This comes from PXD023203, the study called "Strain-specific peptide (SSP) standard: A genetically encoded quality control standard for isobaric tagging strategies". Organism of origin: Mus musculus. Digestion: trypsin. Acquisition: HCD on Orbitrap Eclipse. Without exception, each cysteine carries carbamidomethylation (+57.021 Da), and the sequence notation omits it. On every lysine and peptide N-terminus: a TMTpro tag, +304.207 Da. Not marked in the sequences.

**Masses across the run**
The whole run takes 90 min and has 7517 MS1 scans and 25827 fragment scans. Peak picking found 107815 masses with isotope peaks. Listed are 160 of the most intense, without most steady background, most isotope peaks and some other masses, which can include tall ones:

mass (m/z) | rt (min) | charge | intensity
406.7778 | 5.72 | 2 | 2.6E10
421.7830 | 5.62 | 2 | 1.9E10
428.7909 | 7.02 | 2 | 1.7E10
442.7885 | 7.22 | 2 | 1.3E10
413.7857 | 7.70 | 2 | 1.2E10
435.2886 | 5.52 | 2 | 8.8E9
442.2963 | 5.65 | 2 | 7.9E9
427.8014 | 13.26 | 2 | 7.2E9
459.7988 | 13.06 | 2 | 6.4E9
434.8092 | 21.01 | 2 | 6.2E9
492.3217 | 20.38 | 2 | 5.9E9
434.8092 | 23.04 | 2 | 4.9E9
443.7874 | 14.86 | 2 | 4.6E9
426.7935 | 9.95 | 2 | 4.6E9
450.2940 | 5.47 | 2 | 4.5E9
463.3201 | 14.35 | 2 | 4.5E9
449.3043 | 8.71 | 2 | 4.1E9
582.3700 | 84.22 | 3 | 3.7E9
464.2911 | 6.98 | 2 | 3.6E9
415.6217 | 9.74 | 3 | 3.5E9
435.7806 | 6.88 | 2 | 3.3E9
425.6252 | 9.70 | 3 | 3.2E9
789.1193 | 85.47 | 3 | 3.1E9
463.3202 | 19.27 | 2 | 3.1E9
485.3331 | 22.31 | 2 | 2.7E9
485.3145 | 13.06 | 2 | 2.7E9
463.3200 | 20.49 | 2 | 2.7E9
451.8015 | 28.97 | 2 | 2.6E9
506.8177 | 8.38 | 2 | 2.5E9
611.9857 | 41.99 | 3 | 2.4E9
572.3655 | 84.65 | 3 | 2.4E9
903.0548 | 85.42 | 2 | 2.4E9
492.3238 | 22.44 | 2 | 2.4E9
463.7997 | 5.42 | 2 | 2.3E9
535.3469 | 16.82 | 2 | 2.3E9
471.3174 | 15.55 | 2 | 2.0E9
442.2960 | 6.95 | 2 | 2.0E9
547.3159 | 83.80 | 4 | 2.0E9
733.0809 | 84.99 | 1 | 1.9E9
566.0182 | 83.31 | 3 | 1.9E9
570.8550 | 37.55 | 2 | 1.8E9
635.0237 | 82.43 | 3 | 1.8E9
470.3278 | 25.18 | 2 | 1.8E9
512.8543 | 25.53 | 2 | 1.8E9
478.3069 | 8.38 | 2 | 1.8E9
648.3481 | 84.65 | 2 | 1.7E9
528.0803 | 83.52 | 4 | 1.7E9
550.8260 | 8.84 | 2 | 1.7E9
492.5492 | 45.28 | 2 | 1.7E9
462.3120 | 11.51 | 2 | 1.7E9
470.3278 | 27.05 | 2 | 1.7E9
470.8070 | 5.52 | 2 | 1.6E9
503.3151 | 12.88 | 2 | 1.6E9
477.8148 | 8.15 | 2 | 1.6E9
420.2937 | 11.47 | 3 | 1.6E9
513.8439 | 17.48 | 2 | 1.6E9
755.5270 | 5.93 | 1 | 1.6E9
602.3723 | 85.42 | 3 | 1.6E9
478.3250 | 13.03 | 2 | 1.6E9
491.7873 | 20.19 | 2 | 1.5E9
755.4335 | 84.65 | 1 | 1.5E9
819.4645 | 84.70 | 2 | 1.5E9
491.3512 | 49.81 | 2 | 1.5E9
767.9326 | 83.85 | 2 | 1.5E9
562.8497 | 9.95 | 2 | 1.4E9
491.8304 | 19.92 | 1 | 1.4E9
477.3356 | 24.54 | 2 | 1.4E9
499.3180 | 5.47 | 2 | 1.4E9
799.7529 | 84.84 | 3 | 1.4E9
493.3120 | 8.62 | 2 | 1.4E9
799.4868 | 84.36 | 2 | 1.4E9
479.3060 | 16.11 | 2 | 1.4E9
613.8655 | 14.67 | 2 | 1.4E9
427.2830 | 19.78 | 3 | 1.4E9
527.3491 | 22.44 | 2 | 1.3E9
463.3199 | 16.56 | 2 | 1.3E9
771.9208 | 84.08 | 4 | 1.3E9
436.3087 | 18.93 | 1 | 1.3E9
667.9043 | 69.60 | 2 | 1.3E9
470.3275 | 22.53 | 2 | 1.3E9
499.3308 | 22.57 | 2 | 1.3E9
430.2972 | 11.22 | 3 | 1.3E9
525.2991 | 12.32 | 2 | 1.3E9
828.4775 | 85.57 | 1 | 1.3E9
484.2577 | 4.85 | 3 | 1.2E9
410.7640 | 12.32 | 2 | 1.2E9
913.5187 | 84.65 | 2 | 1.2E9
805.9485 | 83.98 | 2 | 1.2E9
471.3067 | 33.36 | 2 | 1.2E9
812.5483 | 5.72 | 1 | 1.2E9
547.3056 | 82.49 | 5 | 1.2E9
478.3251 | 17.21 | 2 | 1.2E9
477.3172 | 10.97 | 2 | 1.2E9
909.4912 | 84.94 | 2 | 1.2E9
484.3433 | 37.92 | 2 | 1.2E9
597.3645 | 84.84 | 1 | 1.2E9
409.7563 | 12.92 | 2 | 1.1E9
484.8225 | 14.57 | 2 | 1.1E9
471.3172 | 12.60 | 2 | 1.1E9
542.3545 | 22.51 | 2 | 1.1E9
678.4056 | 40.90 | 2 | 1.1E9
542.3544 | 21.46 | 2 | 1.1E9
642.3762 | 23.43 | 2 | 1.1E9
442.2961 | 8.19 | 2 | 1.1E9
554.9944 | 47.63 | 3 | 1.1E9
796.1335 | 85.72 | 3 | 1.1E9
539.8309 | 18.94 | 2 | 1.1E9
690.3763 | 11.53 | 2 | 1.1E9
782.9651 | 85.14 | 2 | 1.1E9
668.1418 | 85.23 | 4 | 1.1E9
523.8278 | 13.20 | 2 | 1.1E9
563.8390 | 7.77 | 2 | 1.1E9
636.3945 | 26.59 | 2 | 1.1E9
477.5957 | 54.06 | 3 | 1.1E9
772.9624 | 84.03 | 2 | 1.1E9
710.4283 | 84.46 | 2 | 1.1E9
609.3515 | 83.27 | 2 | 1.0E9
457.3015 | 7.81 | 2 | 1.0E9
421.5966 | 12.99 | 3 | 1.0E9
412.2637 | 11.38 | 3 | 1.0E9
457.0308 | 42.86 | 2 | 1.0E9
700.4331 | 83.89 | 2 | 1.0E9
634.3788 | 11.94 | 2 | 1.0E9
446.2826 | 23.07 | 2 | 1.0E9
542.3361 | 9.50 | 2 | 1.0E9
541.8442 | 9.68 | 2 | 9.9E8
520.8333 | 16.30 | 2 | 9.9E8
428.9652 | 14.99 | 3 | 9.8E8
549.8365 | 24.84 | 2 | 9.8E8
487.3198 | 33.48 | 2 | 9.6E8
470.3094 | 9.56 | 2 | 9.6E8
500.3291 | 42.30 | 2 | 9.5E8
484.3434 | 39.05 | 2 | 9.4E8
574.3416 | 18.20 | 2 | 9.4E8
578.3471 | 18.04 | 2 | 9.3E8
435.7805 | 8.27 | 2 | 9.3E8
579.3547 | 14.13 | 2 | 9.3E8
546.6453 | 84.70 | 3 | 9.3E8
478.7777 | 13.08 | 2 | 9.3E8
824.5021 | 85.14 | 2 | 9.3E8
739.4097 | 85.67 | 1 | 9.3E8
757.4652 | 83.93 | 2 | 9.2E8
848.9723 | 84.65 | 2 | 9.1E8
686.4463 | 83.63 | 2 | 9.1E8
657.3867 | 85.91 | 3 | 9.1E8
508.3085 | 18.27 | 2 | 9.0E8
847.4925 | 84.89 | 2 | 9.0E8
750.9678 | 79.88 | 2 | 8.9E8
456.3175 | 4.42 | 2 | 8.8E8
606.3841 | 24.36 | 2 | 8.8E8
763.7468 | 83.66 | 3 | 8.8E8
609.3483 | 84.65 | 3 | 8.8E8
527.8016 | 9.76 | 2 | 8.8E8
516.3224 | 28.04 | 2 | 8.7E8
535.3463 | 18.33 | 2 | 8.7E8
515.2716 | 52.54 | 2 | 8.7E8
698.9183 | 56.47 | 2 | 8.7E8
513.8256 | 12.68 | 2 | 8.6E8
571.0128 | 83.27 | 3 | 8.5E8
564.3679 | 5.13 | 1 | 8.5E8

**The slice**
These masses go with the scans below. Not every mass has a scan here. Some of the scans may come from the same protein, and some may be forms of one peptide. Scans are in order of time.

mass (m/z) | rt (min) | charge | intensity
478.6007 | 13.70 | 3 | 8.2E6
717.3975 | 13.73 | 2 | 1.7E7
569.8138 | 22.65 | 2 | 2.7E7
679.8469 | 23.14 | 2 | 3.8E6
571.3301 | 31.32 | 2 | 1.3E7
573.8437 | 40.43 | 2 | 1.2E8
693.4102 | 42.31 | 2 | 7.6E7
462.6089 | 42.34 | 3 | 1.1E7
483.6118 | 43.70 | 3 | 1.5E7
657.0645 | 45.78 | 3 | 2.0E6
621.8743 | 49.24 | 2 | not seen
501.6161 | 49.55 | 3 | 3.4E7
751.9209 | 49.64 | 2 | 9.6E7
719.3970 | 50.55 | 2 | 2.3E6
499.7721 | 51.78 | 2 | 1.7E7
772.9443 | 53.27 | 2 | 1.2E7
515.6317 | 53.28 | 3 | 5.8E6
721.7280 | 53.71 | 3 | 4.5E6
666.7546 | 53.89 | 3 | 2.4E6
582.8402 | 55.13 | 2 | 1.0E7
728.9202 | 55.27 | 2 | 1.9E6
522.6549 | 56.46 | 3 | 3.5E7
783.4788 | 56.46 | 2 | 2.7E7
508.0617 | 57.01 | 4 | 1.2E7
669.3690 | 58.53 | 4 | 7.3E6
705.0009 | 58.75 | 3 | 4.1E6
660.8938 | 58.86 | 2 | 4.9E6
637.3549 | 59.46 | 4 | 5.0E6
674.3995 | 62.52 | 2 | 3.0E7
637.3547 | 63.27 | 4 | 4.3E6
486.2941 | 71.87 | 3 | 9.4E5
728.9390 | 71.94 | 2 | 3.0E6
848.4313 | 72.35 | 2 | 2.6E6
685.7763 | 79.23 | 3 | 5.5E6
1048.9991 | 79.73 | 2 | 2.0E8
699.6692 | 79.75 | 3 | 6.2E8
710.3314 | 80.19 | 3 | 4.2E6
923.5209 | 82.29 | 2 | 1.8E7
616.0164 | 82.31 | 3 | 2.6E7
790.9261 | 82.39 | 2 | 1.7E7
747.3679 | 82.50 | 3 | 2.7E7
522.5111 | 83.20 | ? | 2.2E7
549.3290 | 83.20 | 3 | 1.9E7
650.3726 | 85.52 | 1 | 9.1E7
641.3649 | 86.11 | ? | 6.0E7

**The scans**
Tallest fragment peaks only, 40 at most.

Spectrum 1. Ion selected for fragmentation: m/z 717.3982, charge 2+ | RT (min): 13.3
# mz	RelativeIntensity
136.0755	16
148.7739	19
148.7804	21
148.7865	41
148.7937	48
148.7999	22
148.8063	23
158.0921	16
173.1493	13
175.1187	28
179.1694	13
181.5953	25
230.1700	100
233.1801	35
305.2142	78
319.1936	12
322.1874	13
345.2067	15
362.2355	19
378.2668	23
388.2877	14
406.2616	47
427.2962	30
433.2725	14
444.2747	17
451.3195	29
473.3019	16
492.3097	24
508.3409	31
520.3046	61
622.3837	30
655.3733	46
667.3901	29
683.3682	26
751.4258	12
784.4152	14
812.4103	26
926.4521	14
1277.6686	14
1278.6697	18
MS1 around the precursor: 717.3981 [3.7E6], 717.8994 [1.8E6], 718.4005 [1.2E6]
Proposed sequence: TNYENGK
P(correct): 0.99
Other possibilities: none in contention
From: Glutathione S-transferase P 1 (Gstp1, P19157)
Labelled peaks:
136.0755 immonium Y
305.2142 tag ion
378.2668 a1
406.2616 b1
451.3195 y1
492.3097 a2
508.3409 y2
520.3046 b2
622.3837 y3
655.3733 a3
683.3682 b3
751.4258 y4
784.4152 a4
812.4103 b4
926.4521 b5

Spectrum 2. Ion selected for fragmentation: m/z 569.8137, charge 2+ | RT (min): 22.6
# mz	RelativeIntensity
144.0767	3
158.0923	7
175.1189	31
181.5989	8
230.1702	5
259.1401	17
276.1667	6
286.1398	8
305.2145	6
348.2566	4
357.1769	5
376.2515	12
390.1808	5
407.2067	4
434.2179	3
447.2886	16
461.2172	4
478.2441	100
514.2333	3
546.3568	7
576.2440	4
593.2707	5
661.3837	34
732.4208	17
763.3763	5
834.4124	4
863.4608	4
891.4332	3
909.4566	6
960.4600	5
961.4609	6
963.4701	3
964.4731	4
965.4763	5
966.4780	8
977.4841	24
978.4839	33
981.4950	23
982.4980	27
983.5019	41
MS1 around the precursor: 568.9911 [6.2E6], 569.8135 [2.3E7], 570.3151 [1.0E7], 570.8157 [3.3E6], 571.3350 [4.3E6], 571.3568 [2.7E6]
Proposed sequence: AAVDAMTR
P(correct): 0.99
Other possibilities: none in contention
From: Peroxisomal 2,4-dienoyl-CoA reductase [(3E)-enoyl-CoA-producing] (Decr2, Q9WV68)
Labelled peaks:
158.0923 y1-NH3
175.1189 y1
259.1401 y2-NH3
276.1667 y2
286.1398 AVD internal
305.2145 tag ion
348.2566 a1
357.1769 AVDA internal
376.2515 b1
390.1808 y3-NH3
407.2067 y3
447.2886 b2
461.2172 y4-NH3
478.2441 y4
546.3568 b3
576.2440 y5-NH3
593.2707 y5
661.3837 b4
732.4208 b5
763.3763 y7
863.4608 b6

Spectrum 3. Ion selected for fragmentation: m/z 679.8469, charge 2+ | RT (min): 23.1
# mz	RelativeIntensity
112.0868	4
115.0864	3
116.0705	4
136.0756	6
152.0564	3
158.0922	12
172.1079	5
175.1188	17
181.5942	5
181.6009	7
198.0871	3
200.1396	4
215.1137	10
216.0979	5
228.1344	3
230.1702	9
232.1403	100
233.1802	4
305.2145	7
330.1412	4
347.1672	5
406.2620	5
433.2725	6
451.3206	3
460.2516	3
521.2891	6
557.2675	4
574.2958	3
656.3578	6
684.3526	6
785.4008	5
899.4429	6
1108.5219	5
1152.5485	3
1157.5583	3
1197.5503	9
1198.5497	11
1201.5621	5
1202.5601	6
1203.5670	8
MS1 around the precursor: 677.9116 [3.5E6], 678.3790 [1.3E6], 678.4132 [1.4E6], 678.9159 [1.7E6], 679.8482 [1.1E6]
Proposed sequence: TS(+27.99)YTNLDGR
P(correct): 0.85
Other possibilities: none in contention
From: 5-hydroxyisourate hydrolase (Urah, Q9CRB3)
Labelled peaks:
112.0868 immonium R-NH3
136.0756 immonium Y
158.0922 y1-NH3
175.1188 y1
198.0871 TN-H2O internal
200.1396 NL-CO internal
215.1137 y2-NH3
216.0979 TN internal
228.1344 NL internal
232.1403 y2
305.2145 tag ion
330.1412 y3-NH3
347.1672 y3
406.2620 b1
460.2516 y4
521.2891 b2
557.2675 y5-NH3
574.2958 y5
656.3578 a3
684.3526 b3
785.4008 b4
899.4429 b5

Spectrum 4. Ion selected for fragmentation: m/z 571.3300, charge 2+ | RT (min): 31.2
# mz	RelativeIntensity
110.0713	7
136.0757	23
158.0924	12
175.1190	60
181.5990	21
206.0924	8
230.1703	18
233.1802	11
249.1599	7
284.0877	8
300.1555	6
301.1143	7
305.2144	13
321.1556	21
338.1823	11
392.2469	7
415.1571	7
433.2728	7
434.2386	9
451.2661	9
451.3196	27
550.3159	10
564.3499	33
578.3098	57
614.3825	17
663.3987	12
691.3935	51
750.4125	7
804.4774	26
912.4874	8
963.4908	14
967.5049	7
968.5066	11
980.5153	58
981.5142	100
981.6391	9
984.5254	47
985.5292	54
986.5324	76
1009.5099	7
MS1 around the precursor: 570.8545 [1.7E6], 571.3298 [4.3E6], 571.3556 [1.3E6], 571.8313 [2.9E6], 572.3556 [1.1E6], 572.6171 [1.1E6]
Proposed sequence: SGEILYR
P(correct): 0.99
Other possibilities: none in contention
From: 1,4-alpha-glucan-branching enzyme (Gbe1, Q9D6Y9)
Labelled peaks:
136.0757 immonium Y
158.0924 y1-NH3
175.1190 y1
300.1555 GEI internal
305.2144 tag ion
321.1556 y2-NH3
338.1823 y2
392.2469 b1
434.2386 y3-NH3
451.2661 y3
550.3159 a3
564.3499 y4
578.3098 b3
663.3987 a4
691.3935 b4
750.4125 y6
804.4774 b5

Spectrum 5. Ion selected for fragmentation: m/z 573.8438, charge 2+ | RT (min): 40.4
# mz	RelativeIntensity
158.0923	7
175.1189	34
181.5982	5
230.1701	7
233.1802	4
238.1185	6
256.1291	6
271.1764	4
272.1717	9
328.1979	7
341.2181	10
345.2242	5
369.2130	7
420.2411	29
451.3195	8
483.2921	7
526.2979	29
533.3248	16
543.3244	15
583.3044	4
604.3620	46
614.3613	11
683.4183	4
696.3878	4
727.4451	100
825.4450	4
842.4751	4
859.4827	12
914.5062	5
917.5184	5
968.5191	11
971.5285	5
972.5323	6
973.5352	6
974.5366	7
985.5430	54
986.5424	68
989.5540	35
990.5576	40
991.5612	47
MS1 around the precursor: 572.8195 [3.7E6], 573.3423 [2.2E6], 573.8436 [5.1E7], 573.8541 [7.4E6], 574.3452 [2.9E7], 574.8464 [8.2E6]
Proposed sequence: DLAPTGIR
P(correct): 0.99
Other possibilities: none in contention
From: 3-hydroxyacyl-CoA dehydrogenase type-2 (Hsd17b10, O08756)
Labelled peaks:
158.0923 y1-NH3
175.1189 y1
238.1185 PTG-H2O internal
256.1291 PTG internal
271.1764 y2-NH3
328.1979 y3-NH3
345.2242 y3
369.2130 PTGI internal
420.2411 b1
526.2979 y5-NH3
533.3248 b2
543.3244 y5
604.3620 b3
614.3613 y6
727.4451 y7
859.4827 b6

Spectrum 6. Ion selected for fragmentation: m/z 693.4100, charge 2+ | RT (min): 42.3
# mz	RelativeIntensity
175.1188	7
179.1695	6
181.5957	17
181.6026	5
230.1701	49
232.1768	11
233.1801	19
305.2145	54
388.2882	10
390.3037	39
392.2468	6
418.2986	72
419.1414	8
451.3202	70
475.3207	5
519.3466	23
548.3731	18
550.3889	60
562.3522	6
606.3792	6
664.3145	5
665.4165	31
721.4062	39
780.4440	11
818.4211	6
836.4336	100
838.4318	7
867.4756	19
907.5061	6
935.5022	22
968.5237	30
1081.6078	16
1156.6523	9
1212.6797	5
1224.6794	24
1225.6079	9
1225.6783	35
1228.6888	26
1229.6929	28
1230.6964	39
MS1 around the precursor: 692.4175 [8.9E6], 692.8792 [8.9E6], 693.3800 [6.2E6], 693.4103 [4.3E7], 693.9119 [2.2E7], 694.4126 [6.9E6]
Proposed sequence: LTSDDVK
P(correct): 0.99
Other possibilities: none in contention
From: Small ribosomal subunit protein uS15 (Rps13, P62301)
Labelled peaks:
305.2145 tag ion
390.3037 a1
418.2986 b1
419.1414 TSDD internal
451.3202 y1
519.3466 b2
550.3889 y2
606.3792 b3
665.4165 y3
721.4062 b4
780.4440 y4
818.4211 b5-H2O
836.4336 b5
867.4756 y5
907.5061 a6
935.5022 b6
968.5237 y6

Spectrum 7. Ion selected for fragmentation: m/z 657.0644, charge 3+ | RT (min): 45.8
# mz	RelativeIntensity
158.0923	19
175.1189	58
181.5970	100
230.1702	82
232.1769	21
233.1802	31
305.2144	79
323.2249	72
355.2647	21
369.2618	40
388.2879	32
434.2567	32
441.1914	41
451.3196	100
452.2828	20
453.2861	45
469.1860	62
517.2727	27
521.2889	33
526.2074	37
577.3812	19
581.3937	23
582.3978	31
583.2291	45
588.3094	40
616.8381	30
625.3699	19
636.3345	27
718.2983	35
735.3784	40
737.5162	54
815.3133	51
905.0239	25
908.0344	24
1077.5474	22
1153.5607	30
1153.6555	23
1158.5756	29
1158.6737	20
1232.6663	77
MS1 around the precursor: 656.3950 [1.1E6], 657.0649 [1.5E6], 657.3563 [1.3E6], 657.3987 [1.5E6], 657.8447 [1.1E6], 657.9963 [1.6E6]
Proposed sequence: KPPTDEELK
P(correct): 0.90
Other possibilities: none in contention
From: Protein DEK (Dek, Q7TNV0)
Labelled peaks:
305.2144 tag ion
369.2618 b1(2+)
451.3196 y1
616.8381 y8(2+)
737.5162 b1
1232.6663 y8

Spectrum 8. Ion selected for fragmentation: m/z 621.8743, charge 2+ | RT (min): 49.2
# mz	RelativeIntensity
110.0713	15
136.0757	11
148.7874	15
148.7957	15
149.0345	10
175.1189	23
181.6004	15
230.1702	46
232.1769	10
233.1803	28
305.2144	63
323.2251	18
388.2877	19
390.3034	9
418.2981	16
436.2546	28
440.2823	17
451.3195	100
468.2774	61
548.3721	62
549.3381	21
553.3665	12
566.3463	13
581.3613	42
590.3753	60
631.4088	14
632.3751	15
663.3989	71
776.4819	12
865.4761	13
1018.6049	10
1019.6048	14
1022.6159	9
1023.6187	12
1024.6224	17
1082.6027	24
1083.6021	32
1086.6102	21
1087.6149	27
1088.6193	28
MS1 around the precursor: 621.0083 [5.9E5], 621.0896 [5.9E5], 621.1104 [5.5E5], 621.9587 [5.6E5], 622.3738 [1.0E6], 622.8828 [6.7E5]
Proposed sequence: unknown

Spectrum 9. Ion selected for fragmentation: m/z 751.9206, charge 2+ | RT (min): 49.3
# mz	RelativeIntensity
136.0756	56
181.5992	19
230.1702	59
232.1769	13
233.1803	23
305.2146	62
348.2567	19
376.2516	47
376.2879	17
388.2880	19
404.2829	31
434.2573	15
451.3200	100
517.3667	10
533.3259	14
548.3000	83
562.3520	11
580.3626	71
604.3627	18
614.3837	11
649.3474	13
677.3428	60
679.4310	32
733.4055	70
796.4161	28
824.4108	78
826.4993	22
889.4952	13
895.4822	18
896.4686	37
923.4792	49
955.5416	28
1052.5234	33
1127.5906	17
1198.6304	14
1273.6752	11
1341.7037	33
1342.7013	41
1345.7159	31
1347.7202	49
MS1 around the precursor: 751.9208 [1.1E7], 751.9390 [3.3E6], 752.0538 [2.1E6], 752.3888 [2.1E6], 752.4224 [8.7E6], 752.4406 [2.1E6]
Proposed sequence: AGDEFVEK
P(correct): 0.99
Other possibilities: none in contention
From: Hydroxyacyl-coenzyme A dehydrogenase, mitochondrial (Hadh, Q61425)
Labelled peaks:
305.2146 tag ion
348.2567 a1
376.2516 b1
451.3200 y1
548.3000 b3
562.3520 y2-H2O
580.3626 y2
649.3474 a4
677.3428 b4
679.4310 y3
796.4161 a5
824.4108 b5
826.4993 y4
895.4822 a6
923.4792 b6
955.5416 y5
1052.5234 b7
1127.5906 y7

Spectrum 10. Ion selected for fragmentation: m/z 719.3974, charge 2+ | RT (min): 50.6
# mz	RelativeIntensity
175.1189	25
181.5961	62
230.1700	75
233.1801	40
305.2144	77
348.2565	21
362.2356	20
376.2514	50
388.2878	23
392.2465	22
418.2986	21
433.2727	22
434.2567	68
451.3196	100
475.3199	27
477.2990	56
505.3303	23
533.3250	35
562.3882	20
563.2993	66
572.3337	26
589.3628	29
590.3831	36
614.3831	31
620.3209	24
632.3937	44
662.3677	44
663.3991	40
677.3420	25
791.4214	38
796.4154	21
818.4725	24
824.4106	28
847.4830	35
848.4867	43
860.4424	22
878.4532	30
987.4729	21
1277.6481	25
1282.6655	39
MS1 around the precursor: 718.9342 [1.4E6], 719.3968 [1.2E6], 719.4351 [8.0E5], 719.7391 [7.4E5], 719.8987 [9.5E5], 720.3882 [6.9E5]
Proposed sequence: T(+27.99)GEGFYK
P(correct): 0.90
Other possibilities: none in contention
From: Hydroxyacyl-coenzyme A dehydrogenase, mitochondrial (Hadh, Q61425)
Labelled peaks:
305.2144 tag ion
434.2567 b1
451.3196 y1
614.3831 y2
620.3209 b3
677.3420 b4
796.4154 a5
818.4725 y4
824.4106 b5
987.4729 b6

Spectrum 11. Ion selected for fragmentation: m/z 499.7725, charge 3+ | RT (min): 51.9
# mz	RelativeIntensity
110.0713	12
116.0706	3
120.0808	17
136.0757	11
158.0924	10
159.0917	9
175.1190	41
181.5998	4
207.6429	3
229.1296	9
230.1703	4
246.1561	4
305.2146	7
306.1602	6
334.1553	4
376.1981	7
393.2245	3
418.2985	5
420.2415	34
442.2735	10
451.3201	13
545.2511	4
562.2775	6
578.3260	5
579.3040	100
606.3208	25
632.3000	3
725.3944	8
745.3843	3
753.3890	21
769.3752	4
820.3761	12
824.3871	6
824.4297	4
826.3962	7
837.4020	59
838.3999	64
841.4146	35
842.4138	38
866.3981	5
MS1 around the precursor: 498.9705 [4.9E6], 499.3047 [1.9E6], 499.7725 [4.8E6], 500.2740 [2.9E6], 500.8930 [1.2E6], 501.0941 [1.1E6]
Proposed sequence: unassigned

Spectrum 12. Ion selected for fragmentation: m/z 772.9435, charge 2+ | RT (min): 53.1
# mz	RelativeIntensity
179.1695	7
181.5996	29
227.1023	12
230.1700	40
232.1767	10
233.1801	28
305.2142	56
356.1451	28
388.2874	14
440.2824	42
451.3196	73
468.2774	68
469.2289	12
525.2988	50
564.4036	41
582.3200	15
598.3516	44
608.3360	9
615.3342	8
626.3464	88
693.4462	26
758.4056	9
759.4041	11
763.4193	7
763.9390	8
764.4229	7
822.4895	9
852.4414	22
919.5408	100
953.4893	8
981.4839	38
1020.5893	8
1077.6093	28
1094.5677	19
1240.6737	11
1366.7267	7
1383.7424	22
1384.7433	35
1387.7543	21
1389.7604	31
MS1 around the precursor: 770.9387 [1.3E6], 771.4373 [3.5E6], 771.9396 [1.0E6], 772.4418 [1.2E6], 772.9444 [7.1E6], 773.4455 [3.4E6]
Proposed sequence: YGTPEELK
P(correct): 0.99
Other possibilities: none in contention
From: 1,4-alpha-glucan-branching enzyme (Gbe1, Q9D6Y9)
Labelled peaks:
227.1023 PE internal
305.2142 tag ion
356.1451 PEE internal
440.2824 a1
451.3196 y1
468.2774 b1
469.2289 PEEL internal
525.2988 b2
564.4036 y2
598.3516 a3
608.3360 b3-H2O
626.3464 b3
693.4462 y3
763.9390 prec-H2O(2+)
764.4229 prec-NH3(2+)
822.4895 y4
852.4414 b5
919.5408 y5
953.4893 a6
981.4839 b6
1020.5893 y6
1077.6093 y7
1094.5677 b7

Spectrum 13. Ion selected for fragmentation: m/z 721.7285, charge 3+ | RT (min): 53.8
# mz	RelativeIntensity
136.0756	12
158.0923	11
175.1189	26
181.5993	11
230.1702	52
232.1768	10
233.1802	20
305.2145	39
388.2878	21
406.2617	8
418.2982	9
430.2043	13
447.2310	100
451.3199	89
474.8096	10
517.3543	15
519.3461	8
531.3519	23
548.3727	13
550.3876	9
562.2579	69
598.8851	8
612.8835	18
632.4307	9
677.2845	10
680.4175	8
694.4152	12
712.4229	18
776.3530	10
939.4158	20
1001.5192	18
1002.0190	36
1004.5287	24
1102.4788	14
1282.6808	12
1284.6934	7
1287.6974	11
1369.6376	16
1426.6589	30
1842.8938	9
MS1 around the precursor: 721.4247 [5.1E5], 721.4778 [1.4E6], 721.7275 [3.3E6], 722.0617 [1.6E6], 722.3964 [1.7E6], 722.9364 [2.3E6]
Proposed sequence: KGPGLYYVDDNGTR
P(correct): 0.99
Other possibilities: none in contention
From: Proteasome subunit beta type-8 (Psmb8, P28063)
Labelled peaks:
136.0756 immonium Y
158.0923 y1-NH3
175.1189 y1
305.2145 tag ion
430.2043 y4-NH3
447.2310 y4
474.8096 b4(2+)
531.3519 b5(2+)
562.2579 y5
612.8835 b6(2+)
677.2845 y6
694.4152 b7(2+)
776.3530 y7
939.4158 y8
1102.4788 y9
1369.6376 y12
1426.6589 y13

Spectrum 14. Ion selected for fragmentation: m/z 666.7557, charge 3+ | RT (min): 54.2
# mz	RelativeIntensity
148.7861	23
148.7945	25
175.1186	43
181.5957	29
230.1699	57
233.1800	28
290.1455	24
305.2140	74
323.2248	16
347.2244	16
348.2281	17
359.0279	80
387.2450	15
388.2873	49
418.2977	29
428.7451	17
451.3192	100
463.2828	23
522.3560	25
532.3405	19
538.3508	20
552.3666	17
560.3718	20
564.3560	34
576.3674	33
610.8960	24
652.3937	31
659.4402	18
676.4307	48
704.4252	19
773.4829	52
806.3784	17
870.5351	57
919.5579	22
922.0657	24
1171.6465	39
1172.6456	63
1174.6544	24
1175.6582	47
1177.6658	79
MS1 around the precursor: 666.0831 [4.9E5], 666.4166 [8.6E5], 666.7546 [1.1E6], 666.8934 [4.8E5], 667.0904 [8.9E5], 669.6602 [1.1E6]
Proposed sequence: KVVGLDQQAK
P(correct): 0.75
Other possibilities: LNYKPPPQK at M+1 (confidence 0.10)
Another sequence also explains some of the peaks.
From: Mitochondrial ornithine transporter 1 (Slc25a15, Q9WVD5), if the peptide is right
Labelled peaks, taking the likeliest candidate:
305.2140 tag ion
451.3192 y1
522.3560 y2
610.8960 b6(2+)

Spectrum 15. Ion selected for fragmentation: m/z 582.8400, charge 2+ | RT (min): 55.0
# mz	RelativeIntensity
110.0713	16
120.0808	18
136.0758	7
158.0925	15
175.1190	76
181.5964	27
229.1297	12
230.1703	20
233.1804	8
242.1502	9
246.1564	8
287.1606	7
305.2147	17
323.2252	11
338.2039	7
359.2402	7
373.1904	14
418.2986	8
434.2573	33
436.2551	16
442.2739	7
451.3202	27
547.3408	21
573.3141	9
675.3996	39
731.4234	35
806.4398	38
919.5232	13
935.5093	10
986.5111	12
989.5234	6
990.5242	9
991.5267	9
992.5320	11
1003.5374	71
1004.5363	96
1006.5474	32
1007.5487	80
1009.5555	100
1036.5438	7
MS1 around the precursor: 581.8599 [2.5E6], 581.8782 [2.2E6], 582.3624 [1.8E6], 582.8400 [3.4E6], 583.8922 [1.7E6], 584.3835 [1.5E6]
Proposed sequence: EIQMLAR
P(correct): 0.99
Other possibilities: none in contention
From: ATP-dependent RNA helicase DDX3X (Ddx3x, Q62167) (or a close relative)
Labelled peaks:
158.0925 y1-NH3
175.1190 y1
229.1297 y2-NH3
246.1564 y2
305.2147 tag ion
359.2402 y3
373.1904 IQM internal
434.2573 b1
547.3408 b2
675.3996 b3
731.4234 y6
806.4398 b4
919.5232 b5

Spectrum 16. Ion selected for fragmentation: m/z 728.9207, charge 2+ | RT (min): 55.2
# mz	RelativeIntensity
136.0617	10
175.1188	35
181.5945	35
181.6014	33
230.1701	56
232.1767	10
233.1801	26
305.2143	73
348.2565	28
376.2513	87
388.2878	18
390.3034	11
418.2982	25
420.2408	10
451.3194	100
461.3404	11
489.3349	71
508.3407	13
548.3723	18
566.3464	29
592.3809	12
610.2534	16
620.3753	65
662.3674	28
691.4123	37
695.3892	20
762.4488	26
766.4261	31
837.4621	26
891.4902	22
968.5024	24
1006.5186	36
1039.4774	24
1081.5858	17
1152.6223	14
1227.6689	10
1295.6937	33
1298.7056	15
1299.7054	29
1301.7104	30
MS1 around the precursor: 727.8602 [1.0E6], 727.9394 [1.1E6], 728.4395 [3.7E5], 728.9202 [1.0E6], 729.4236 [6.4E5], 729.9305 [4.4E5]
Proposed sequence: ALMAAEDK
P(correct): 0.99
Other possibilities: none in contention
From: Tropomyosin 1, alpha (Tpm1, Q8BP43)
Labelled peaks:
305.2143 tag ion
348.2565 a1
376.2513 b1
451.3194 y1
461.3404 a2
489.3349 b2
566.3464 y2
592.3809 a3
620.3753 b3
691.4123 b4
695.3892 y3
762.4488 b5
766.4261 y4
837.4621 y5
891.4902 b6
968.5024 y6
1006.5186 b7
1081.5858 y7

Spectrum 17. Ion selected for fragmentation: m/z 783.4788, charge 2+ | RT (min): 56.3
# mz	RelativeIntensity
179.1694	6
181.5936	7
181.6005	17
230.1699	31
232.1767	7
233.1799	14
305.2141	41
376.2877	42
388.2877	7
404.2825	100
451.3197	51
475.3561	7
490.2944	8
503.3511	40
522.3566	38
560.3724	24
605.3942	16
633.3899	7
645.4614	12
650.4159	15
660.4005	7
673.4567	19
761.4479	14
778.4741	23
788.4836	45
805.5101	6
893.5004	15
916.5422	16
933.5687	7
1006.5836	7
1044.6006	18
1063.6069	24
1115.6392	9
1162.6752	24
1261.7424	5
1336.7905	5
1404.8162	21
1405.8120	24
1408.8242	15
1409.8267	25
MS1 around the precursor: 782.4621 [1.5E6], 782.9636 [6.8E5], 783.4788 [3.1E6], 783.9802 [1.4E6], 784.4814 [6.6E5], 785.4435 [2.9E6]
Proposed sequence: VVGLDQQAK
P(correct): 0.99
Other possibilities: none in contention
From: Mitochondrial ornithine transporter 1 (Slc25a15, Q9WVD5)
Labelled peaks:
305.2141 tag ion
376.2877 a1
404.2825 b1
451.3197 y1
475.3561 a2
503.3511 b2
522.3566 y2
560.3724 b3
633.3899 y3-NH3
645.4614 a4
650.4159 y3
673.4567 b4
761.4479 y4-NH3
778.4741 y4
788.4836 b5
893.5004 y5
916.5422 b6
1006.5836 y6
1044.6006 b7
1063.6069 y7
1115.6392 b8
1162.6752 y8

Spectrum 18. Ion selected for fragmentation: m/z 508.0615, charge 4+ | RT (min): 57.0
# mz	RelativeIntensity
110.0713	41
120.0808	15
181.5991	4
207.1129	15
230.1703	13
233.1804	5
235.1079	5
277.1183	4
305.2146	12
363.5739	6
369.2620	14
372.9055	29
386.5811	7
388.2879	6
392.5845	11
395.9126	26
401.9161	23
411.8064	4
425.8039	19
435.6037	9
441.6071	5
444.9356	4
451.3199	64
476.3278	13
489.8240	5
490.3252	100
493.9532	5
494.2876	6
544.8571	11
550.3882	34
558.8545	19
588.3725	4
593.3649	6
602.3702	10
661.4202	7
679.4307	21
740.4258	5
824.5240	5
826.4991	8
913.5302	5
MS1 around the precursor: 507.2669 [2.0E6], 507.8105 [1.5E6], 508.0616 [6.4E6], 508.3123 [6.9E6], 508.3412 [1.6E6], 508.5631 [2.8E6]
Proposed sequence: KIEHSFEVK
P(correct): 0.99
Other possibilities: none in contention
From: Pregnancy zone protein (Pzp, Q61838)
Labelled peaks:
110.0713 immonium H
120.0808 immonium F
207.1129 SF-CO internal
235.1079 SF internal
277.1183 FE internal
305.2146 tag ion
369.2620 b1(2+)
372.9055 b4(3+)
401.9161 b5(3+)
425.8039 b2(2+)
451.3199 y1
490.3252 b3(2+)
493.9532 b7(3+)
494.2876 b7(3+) 13C
550.3882 y2
558.8545 b4(2+)
593.3649 b5-H2O(2+)
602.3702 b5(2+)
661.4202 y3-H2O
679.4307 y3
740.4258 b7(2+)
826.4991 y4
913.5302 y5

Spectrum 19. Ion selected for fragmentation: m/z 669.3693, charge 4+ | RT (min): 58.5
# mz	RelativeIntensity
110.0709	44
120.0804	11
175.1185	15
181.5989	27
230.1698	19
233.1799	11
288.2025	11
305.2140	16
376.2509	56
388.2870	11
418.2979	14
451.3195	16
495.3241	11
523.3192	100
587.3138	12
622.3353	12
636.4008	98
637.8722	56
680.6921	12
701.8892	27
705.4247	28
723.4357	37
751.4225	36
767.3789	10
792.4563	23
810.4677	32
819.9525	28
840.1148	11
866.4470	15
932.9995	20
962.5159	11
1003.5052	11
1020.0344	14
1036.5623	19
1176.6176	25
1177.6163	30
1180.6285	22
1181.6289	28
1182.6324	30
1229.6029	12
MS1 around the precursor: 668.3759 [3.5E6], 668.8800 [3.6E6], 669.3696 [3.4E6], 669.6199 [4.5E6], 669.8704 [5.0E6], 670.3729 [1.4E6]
Proposed sequence: AFLSSPEHVNRPINGN(+0.98)GKQ
P(correct): 0.55
Other possibilities: AFLSSPEHVNRPIN(+0.98)GNGKQ (confidence 0.20); AFLSSPEHVNRPINGNGKQ(+0.98) (confidence 0.10); AFLSSPEHVN(+0.98)RPINGNGKQ (confidence 0.05)
Positional isomers that this scan does not fully resolve.
From: Glutathione S-transferase P 1 (Gstp1, P19157) (or a close relative)
Labelled peaks, taking the likeliest candidate:
110.0709 immonium H
120.0804 immonium F
305.2140 tag ion
376.2509 b1
495.3241 a2
523.3192 b2
587.3138 b8(2+)
622.3353 y14(3+)
636.4008 b3
701.8892 y10(2+)
705.4247 b4-H2O
723.4357 b4
751.4225 y4
792.4563 b5-H2O
810.4677 b5
819.9525 y12(2+)
932.9995 y14(2+)
962.5159 b15(2+)
1020.0344 b16(2+)
1036.5623 b7

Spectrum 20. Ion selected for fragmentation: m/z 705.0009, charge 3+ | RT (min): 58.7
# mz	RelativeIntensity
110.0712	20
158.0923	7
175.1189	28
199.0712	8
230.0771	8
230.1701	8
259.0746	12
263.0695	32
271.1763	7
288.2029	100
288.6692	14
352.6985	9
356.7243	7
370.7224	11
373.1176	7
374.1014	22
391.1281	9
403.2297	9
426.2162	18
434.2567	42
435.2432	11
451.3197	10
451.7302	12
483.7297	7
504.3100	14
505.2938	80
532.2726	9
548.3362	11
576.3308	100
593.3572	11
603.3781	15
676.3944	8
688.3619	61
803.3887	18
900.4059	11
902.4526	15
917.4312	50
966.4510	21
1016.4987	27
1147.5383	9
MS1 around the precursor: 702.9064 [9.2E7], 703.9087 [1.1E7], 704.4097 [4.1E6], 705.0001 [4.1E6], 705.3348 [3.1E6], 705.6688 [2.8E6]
Proposed sequence: EAAQM(+15.99)DMVNDGVEDLR
P(correct): 0.99
Other possibilities: none in contention
From: Glutathione S-transferase P 1 (Gstp1, P19157)
Labelled peaks:
158.0923 y1-NH3
175.1189 y1
230.0771 ND internal
263.0695 M(+15.99)D internal
271.1763 y2-NH3
288.2029 y2
391.1281 QM(+15.99)D internal
403.2297 y3
434.2567 b1
505.2938 b2
532.2726 y4
548.3362 a3
576.3308 b3
688.3619 y6
803.3887 y7
900.4059 y8-NH3
902.4526 b6-CH4SO
917.4312 y8
966.4510 b6
1016.4987 y9
1147.5383 y10

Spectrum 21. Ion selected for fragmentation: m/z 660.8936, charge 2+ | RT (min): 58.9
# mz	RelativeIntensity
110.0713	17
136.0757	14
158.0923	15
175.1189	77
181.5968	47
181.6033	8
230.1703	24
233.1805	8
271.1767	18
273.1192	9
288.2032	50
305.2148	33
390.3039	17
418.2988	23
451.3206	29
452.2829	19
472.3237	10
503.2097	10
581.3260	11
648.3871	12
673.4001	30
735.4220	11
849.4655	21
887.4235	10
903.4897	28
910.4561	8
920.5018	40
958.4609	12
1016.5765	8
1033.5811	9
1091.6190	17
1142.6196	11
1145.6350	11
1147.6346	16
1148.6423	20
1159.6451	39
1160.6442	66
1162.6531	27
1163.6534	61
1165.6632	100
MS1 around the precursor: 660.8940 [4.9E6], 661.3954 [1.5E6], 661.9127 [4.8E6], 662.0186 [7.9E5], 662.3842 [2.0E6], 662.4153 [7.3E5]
Proposed sequence: ITQ(+0.98)SNAILR
P(correct): 0.98
Other possibilities: none in contention
From: Glutathione S-transferase Mu 1 (Gstm1, P10649) (or a close relative)
Labelled peaks:
158.0923 y1-NH3
175.1189 y1
271.1767 y2-NH3
273.1192 SNA internal
288.2032 y2
305.2148 tag ion
390.3039 a1
418.2988 b1
472.3237 y4
648.3871 b3
673.4001 y6
735.4220 b4
849.4655 b5
903.4897 y8
920.5018 b6
1033.5811 b7

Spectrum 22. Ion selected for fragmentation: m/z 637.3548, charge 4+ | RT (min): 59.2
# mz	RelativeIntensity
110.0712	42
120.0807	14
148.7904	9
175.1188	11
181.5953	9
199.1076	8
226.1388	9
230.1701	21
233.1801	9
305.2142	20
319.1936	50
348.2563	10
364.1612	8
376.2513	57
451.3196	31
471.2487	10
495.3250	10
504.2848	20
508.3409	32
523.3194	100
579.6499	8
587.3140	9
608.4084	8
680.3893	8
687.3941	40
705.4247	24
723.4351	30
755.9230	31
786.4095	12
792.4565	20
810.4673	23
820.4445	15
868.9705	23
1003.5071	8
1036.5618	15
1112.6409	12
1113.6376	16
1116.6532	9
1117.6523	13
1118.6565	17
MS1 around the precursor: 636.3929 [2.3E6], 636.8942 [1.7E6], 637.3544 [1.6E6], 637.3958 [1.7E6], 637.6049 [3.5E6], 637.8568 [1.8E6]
Proposed sequence: AFLSSPEHVNRPINGN(+0.98)GK
P(correct): 0.90
Other possibilities: none in contention
From: Glutathione S-transferase P 1 (Gstp1, P19157) (or a close relative)
Labelled peaks:
110.0712 immonium H
120.0807 immonium F
305.2142 tag ion
348.2563 a1
364.1612 PEH internal
376.2513 b1
451.3196 y1
495.3250 a2
504.2848 y11(3+)
508.3409 y2
523.3194 b2
579.6499 y13(3+)
587.3140 b8(2+)
608.4084 a3
680.3893 y4
687.3941 y10(2+)
705.4247 b4-H2O
723.4351 b4
755.9230 y11(2+)
792.4565 b5-H2O
810.4673 b5
820.4445 b12(2+)
868.9705 y13(2+)
1036.5618 b7

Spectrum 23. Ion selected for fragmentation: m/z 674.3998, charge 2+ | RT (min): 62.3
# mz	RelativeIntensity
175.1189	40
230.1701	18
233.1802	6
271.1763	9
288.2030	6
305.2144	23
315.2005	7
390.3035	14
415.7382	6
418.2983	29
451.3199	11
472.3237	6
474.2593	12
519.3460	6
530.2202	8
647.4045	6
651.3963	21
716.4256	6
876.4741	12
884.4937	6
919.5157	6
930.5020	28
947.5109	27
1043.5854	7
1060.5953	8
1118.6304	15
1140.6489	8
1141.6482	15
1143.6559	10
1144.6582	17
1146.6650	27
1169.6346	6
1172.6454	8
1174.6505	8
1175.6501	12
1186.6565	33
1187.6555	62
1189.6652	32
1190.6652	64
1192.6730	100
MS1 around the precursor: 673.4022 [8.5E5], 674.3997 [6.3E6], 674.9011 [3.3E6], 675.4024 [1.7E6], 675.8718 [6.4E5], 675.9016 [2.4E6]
Relative to scan 21, this peptide measures about 27.01 Da heavier. Shared peaks include that scan's b1, y1, y2 and y4. Moved by the same mass: that scan's b5 to 876.4741, b6 to 947.5109, b7 to 1060.5953, y8 to 930.5020.
Proposed sequence: ITQS(+27.99)NAILR
P(correct): 0.75
Other possibilities: none in contention
From: Glutathione S-transferase Mu 1 (Gstm1, P10649) (or a close relative), if the peptide is right
Labelled peaks:
175.1189 y1
271.1763 y2-NH3
288.2030 y2
305.2144 tag ion
390.3035 a1
418.2983 b1
472.3237 y4
519.3460 b2
647.4045 b3
876.4741 b5
919.5157 a6
930.5020 y8
947.5109 b6
1060.5953 b7

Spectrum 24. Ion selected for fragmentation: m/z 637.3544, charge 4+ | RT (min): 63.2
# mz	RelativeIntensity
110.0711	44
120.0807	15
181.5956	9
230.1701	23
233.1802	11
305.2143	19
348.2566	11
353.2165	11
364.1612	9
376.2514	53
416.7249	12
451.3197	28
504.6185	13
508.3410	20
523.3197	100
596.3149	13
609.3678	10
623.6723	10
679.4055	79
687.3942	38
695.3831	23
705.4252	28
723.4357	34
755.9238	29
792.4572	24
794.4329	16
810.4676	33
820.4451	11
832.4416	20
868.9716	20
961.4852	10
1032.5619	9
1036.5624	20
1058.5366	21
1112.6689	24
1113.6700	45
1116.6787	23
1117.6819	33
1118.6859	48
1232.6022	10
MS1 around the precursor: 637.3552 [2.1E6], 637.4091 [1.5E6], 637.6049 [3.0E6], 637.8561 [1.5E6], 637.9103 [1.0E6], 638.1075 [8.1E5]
The same precursor as scan 22, but 4 min later. A modification may sit on another residue here, which would move the fragments between the two sites. Recurring here: scan 22's b5, b7, b12(2+), y1, y2, y10(2+), y11(2+) and y13(2+).
Proposed sequence: AFLSSPEHVNRPIN(+0.98)GNGK
P(correct): 0.98
Other possibilities: none in contention
From: Glutathione S-transferase P 1 (Gstp1, P19157) (or a close relative)
Labelled peaks:
110.0711 immonium H
120.0807 immonium F
305.2143 tag ion
348.2566 a1
364.1612 PEH internal
376.2514 b1
451.3197 y1
508.3410 y2
523.3197 b2
679.4055 y4
687.3942 y10(2+)
705.4252 b4-H2O
723.4357 b4
755.9238 y11(2+)
792.4572 b5-H2O
794.4329 y5
810.4676 b5
820.4451 b12(2+)
868.9716 y13(2+)
1036.5624 b7

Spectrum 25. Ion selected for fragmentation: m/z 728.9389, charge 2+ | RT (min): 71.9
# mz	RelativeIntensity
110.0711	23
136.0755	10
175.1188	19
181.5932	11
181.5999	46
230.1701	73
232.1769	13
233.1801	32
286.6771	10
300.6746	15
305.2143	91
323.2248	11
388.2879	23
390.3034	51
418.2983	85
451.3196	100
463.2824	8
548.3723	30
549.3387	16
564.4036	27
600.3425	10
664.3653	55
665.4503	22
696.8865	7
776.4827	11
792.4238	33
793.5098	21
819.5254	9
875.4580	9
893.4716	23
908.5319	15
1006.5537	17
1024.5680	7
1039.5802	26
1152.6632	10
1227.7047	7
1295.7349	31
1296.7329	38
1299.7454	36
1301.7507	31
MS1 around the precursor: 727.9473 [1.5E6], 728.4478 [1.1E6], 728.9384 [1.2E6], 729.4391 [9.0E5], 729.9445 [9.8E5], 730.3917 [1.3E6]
Proposed sequence: IMDQTLK
P(correct): 0.99
Other possibilities: none in contention
From: Tropomyosin 1, alpha (Tpm1, Q8BP43)
Labelled peaks:
305.2143 tag ion
390.3034 a1
418.2983 b1
451.3196 y1
549.3387 b2
564.4036 y2
664.3653 b3
665.4503 y3
776.4827 y4-NH3
792.4238 b4
793.5098 y4
875.4580 b5-H2O
893.4716 b5
908.5319 y5
1006.5537 b6
1039.5802 y6

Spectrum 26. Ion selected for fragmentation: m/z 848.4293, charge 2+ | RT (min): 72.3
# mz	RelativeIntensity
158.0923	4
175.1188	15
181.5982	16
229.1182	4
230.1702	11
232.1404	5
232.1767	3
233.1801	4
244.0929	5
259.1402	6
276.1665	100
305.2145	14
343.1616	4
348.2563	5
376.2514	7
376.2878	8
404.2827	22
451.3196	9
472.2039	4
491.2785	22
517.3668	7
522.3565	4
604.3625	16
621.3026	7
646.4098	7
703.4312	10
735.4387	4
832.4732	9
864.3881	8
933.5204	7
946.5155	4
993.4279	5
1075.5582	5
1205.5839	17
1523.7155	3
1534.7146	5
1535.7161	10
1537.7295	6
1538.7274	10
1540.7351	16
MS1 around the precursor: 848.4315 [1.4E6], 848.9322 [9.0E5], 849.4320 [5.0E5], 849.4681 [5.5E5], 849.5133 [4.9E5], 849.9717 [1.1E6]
Proposed sequence: ADIVENQ(+0.98)VMDTR
P(correct): 0.95
Other possibilities: none in contention
From: Glutathione S-transferase Mu 1 (Gstm1, P10649)
Labelled peaks:
158.0923 y1-NH3
175.1188 y1
229.1182 DI internal
244.0929 EN internal
259.1402 y2-NH3
276.1665 y2
305.2145 tag ion
343.1616 VEN internal
348.2563 a1
376.2514 b1
472.2039 VENQ(+0.98) internal
491.2785 b2
604.3625 b3
621.3026 y5
703.4312 b4
832.4732 b5
864.3881 y7
946.5155 b6
993.4279 y8
1075.5582 b7
1205.5839 y10

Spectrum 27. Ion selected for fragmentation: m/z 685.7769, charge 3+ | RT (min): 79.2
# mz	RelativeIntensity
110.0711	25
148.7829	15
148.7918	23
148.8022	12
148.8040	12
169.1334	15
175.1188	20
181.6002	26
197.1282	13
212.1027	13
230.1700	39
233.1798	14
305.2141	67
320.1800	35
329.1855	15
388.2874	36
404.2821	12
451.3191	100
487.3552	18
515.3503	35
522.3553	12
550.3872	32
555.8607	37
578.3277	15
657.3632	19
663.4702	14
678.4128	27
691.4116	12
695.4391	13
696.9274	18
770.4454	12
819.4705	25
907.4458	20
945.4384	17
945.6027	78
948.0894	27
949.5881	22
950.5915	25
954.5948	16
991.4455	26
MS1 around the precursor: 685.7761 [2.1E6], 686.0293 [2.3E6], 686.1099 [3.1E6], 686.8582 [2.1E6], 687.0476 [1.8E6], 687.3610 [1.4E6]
Proposed sequence: PIYKPGQIVK
P(correct): 0.99
Other possibilities: none in contention
From: Pregnancy zone protein (Pzp, Q61838)
Labelled peaks:
305.2141 tag ion
451.3191 y1
487.3552 a2
515.3503 b2
550.3872 y2
555.8607 b4(2+)
663.4702 y3
678.4128 b3
696.9274 b7(2+)
945.6027 y6

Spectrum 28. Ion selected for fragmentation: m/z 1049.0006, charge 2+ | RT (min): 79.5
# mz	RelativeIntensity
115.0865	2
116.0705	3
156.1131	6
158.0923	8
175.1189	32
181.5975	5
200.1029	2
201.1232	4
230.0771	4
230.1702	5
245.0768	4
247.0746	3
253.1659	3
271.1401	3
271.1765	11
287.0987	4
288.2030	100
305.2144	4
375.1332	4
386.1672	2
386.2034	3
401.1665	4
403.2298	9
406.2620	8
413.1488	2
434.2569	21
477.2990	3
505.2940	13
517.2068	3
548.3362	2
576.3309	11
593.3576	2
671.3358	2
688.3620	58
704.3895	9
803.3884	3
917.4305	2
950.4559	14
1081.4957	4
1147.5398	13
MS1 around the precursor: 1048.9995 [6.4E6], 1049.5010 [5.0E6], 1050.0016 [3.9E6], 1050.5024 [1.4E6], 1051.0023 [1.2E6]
Compared with scan 20, the neutral mass is about 15.99 Da lighter. The peaks in common include scan 20's b3, y1, y2, y3, y6, y7, y8 and y10. Shifted by that mass: scan 20's b6 to 950.4559.
Proposed sequence: EAAQMDMVNDGVEDLR
P(correct): 0.99
Other possibilities: none in contention
From: Glutathione S-transferase P 1 (Gstp1, P19157)
Labelled peaks:
158.0923 y1-NH3
175.1189 y1
200.1029 AQ internal
230.0771 ND internal
245.0768 ED internal
247.0746 MD internal
271.1401 AAQ internal
271.1765 y2-NH3
287.0987 NDG internal
288.2030 y2
305.2144 tag ion
375.1332 QMD internal
386.1672 VNDG internal
386.2034 y3-NH3
401.1665 DGVE internal
403.2298 y3
406.2620 a1
434.2569 b1
477.2990 a2
505.2940 b2
548.3362 a3
576.3309 b3
671.3358 y6-NH3
688.3620 y6
704.3895 b4
803.3884 y7
917.4305 y8
950.4559 b6
1081.4957 b7
1147.5398 y10

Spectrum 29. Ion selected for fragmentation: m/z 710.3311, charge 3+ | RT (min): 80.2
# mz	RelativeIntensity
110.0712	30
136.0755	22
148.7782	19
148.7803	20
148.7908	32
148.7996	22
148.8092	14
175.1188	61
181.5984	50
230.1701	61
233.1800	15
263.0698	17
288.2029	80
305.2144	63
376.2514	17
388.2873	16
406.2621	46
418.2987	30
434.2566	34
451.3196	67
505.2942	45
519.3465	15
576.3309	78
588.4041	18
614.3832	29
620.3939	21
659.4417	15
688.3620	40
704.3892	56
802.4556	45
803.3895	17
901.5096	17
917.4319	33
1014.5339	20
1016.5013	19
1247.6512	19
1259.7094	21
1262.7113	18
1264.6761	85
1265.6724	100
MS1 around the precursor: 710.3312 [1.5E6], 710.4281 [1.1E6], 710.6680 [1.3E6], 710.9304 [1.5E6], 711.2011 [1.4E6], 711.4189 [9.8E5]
Compared with scan 20, the neutral mass is about 15.99 Da heavier. The peaks in common include scan 20's b2, b3, y1, y2, y6, y7, y8 and y9.
Proposed sequence: EAAQM(+15.99)DM(+15.99)VNDGVEDLR
P(correct): 0.99
Other possibilities: none in contention
From: Glutathione S-transferase P 1 (Gstp1, P19157)
Labelled peaks:
175.1188 y1
288.2029 y2
305.2144 tag ion
406.2621 a1
434.2566 b1
505.2942 b2
576.3309 b3
688.3620 y6
704.3892 b4
803.3895 y7
917.4319 y8
1016.5013 y9

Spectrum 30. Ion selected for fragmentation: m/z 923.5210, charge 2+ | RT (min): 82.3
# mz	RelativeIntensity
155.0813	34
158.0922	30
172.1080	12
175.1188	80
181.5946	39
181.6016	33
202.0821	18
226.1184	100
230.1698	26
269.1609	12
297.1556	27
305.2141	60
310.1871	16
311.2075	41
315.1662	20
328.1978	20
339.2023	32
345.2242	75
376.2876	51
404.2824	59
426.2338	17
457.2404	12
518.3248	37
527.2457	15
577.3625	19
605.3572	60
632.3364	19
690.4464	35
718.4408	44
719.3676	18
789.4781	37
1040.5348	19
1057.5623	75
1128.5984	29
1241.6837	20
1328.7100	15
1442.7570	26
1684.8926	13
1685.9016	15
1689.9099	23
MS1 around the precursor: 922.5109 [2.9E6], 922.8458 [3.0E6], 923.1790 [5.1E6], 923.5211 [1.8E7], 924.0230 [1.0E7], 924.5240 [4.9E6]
Proposed sequence: VNSLAPGAISGTEGLR
P(correct): 0.99
Other possibilities: none in contention
From: Peroxisomal 2,4-dienoyl-CoA reductase [(3E)-enoyl-CoA-producing] (Decr2, Q9WV68)
Labelled peaks:
155.0813 PG internal
158.0922 y1-NH3
175.1188 y1
202.0821 NS internal
226.1184 APG internal
297.1556 APGA internal
305.2141 tag ion
315.1662 NSL internal
328.1978 y3-NH3
339.2023 LAPG internal
345.2242 y3
376.2876 a1
404.2824 b1
426.2338 PGAIS internal
457.2404 y4-NH3
518.3248 b2
577.3625 a3
605.3572 b3
632.3364 y6
690.4464 a4
718.4408 b4
719.3676 y7
789.4781 b5
1040.5348 y11-NH3
1057.5623 y11
1128.5984 y12
1241.6837 y13
1328.7100 y14
1442.7570 y15

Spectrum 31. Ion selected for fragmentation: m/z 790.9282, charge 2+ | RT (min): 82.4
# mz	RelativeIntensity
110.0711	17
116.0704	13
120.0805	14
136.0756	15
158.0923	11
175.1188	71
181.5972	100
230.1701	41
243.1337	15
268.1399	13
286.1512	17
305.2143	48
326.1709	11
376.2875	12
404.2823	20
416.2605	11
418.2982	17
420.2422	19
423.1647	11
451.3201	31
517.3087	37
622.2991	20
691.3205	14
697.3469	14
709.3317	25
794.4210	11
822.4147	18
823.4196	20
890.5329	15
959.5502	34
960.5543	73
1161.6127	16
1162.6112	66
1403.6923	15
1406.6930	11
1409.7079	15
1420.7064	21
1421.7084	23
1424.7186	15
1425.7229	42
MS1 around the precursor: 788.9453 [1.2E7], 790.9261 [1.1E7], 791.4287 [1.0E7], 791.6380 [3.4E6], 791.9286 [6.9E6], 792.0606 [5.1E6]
Proposed sequence: DSDSILETLQR
P(correct): 0.99
Other possibilities: none in contention
From: NADH dehydrogenase [ubiquinone] flavoprotein 2, mitochondrial (Ndufv2, Q9D6J6)
Labelled peaks:
158.0923 y1-NH3
175.1188 y1
286.1512 y2-NH3
305.2143 tag ion
416.2605 y3
420.2422 b1
517.3087 y4
622.2991 b3
691.3205 b4-H2O
709.3317 b4
794.4210 a5
822.4147 b5
959.5502 y8
1161.6127 y10

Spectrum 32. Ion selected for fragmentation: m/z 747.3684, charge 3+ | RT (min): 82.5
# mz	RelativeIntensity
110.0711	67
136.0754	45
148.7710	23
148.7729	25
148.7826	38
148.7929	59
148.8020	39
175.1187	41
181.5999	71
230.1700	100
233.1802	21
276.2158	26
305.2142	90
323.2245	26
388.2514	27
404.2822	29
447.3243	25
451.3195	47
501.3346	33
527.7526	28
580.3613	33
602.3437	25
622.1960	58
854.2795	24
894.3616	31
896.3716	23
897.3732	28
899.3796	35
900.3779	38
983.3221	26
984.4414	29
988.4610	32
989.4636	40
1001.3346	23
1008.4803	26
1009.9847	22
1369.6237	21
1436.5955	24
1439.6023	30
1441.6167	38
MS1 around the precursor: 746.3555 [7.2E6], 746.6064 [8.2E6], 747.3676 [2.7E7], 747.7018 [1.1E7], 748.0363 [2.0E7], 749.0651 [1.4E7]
Proposed sequence: M(+15.99)LLEYTDSSYDEK, carrying a sodium ion in place of a proton (+21.982 Da) at an undetermined site
P(correct): 0.30
Other possibilities: none in contention
From: Glutathione S-transferase Mu 1 (Gstm1, P10649), if the peptide is right
Labelled peaks:
136.0754 immonium Y
305.2142 tag ion
451.3195 y1
501.3346 b2-CH4SO
527.7526 y6(2+)
580.3613 y2

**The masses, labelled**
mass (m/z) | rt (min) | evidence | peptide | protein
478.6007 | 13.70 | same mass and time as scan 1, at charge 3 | TNYENGK | Gstp1
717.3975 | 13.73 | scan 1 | TNYENGK | Gstp1
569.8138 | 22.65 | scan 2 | AAVDAMTR | Decr2
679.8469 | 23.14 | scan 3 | TS(+27.99)YTNLDGR | Urah
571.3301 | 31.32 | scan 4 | SGEILYR | Gbe1
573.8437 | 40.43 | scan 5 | DLAPTGIR | Hsd17b10
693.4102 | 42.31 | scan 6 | LTSDDVK | Rps13
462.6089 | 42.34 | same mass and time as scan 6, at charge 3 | LTSDDVK | Rps13
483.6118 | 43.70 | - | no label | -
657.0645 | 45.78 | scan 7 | KPPTDEELK | Dek
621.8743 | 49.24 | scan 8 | no label | -
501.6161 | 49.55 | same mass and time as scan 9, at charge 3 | AGDEFVEK | Hadh
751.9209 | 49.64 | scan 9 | AGDEFVEK | Hadh
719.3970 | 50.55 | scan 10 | T(+27.99)GEGFYK | Hadh
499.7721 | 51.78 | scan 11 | no label | -
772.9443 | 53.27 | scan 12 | YGTPEELK | Gbe1
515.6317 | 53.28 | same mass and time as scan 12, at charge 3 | YGTPEELK | Gbe1
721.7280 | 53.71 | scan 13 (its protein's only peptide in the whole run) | KGPGLYYVDDNGTR | Psmb8 (rests on one peptide)
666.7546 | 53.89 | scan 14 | KVVGLDQQAK (uncertain) | Slc25a15, if the peptide is right
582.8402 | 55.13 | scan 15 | EIQMLAR | Ddx3x (or a close relative)
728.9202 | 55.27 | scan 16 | ALMAAEDK | Tpm1
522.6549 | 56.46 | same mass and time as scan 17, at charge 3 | VVGLDQQAK | Slc25a15
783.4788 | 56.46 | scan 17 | VVGLDQQAK | Slc25a15
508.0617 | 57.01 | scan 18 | KIEHSFEVK | Pzp
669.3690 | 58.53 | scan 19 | AFLSSPEHVNRPINGN(+0.98)GKQ (site uncertain) | Gstp1 (or a close relative)
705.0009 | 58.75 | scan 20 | EAAQM(+15.99)DMVNDGVEDLR | Gstp1
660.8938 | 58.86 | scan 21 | ITQ(+0.98)SNAILR | Gstm1 (or a close relative)
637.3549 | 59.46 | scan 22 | AFLSSPEHVNRPINGN(+0.98)GK | Gstp1 (or a close relative)
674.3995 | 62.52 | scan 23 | ITQS(+27.99)NAILR (uncertain) | Gstm1 (or a close relative), if the peptide is right
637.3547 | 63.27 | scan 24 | AFLSSPEHVNRPIN(+0.98)GNGK | Gstp1 (or a close relative)
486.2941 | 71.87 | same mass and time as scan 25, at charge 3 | IMDQTLK | Tpm1
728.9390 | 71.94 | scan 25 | IMDQTLK | Tpm1
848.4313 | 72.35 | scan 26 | ADIVENQ(+0.98)VMDTR | Gstm1
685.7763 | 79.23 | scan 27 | PIYKPGQIVK | Pzp
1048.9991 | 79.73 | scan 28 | EAAQMDMVNDGVEDLR | Gstp1
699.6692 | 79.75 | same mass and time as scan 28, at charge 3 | EAAQMDMVNDGVEDLR | Gstp1
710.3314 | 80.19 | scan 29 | EAAQM(+15.99)DM(+15.99)VNDGVEDLR | Gstp1
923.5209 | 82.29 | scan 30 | VNSLAPGAISGTEGLR | Decr2
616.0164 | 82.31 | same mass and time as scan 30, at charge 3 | VNSLAPGAISGTEGLR | Decr2
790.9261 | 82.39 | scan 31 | DSDSILETLQR | Ndufv2
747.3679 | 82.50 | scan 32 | M(+15.99)LLEYTDSSYDEK and a sodium ion in place of a proton (+21.982 Da), position not fixed by the fragments (only a guess) | Gstm1, if the peptide is right
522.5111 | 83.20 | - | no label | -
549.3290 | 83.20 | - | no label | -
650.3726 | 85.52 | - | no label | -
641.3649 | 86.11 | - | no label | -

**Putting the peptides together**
- Scans 1, 19, 20, 22, 24, 28 and 29: 4 peptides of Glutathione S-transferase P 1 (Gstp1, P19157). These scans cover residues 86-101, 110-116 and 192-210 of its 210 residues. 2 of the peptides could also come from a close relative.
- Scans 2 and 30: 2 peptides of Peroxisomal 2,4-dienoyl-CoA reductase [(3E)-enoyl-CoA-producing] (Decr2, Q9WV68). These scans cover residues 183-190 and 203-218 of its 292 residues.
- Scans 4 and 12: 2 peptides of 1,4-alpha-glucan-branching enzyme (Gbe1, Q9D6Y9). These scans cover residues 150-156 and 263-270 of its 702 residues.
- Scans 9 and 10: 2 peptides of Hydroxyacyl-coenzyme A dehydrogenase, mitochondrial (Hadh, Q61425). These scans cover residues 88-95 and 306-312 of its 314 residues.
- Scans 16 and 25: 2 peptides of Tropomyosin 1, alpha (Tpm1, Q8BP43). These scans cover residues 199-213 of its 284 residues.
- Scans 18 and 27: 2 peptides of Pregnancy zone protein (Pzp, Q61838). These scans cover residues 134-143 and 212-220 of its 1495 residues.
- Scans 21 and 26: 2 peptides of Glutathione S-transferase Mu 1 (Gstm1, P10649). These scans cover residues 70-78 and 97-108 of its 218 residues. 1 of the peptides could also come from a close relative. Scans 23 and 32 may belong here too.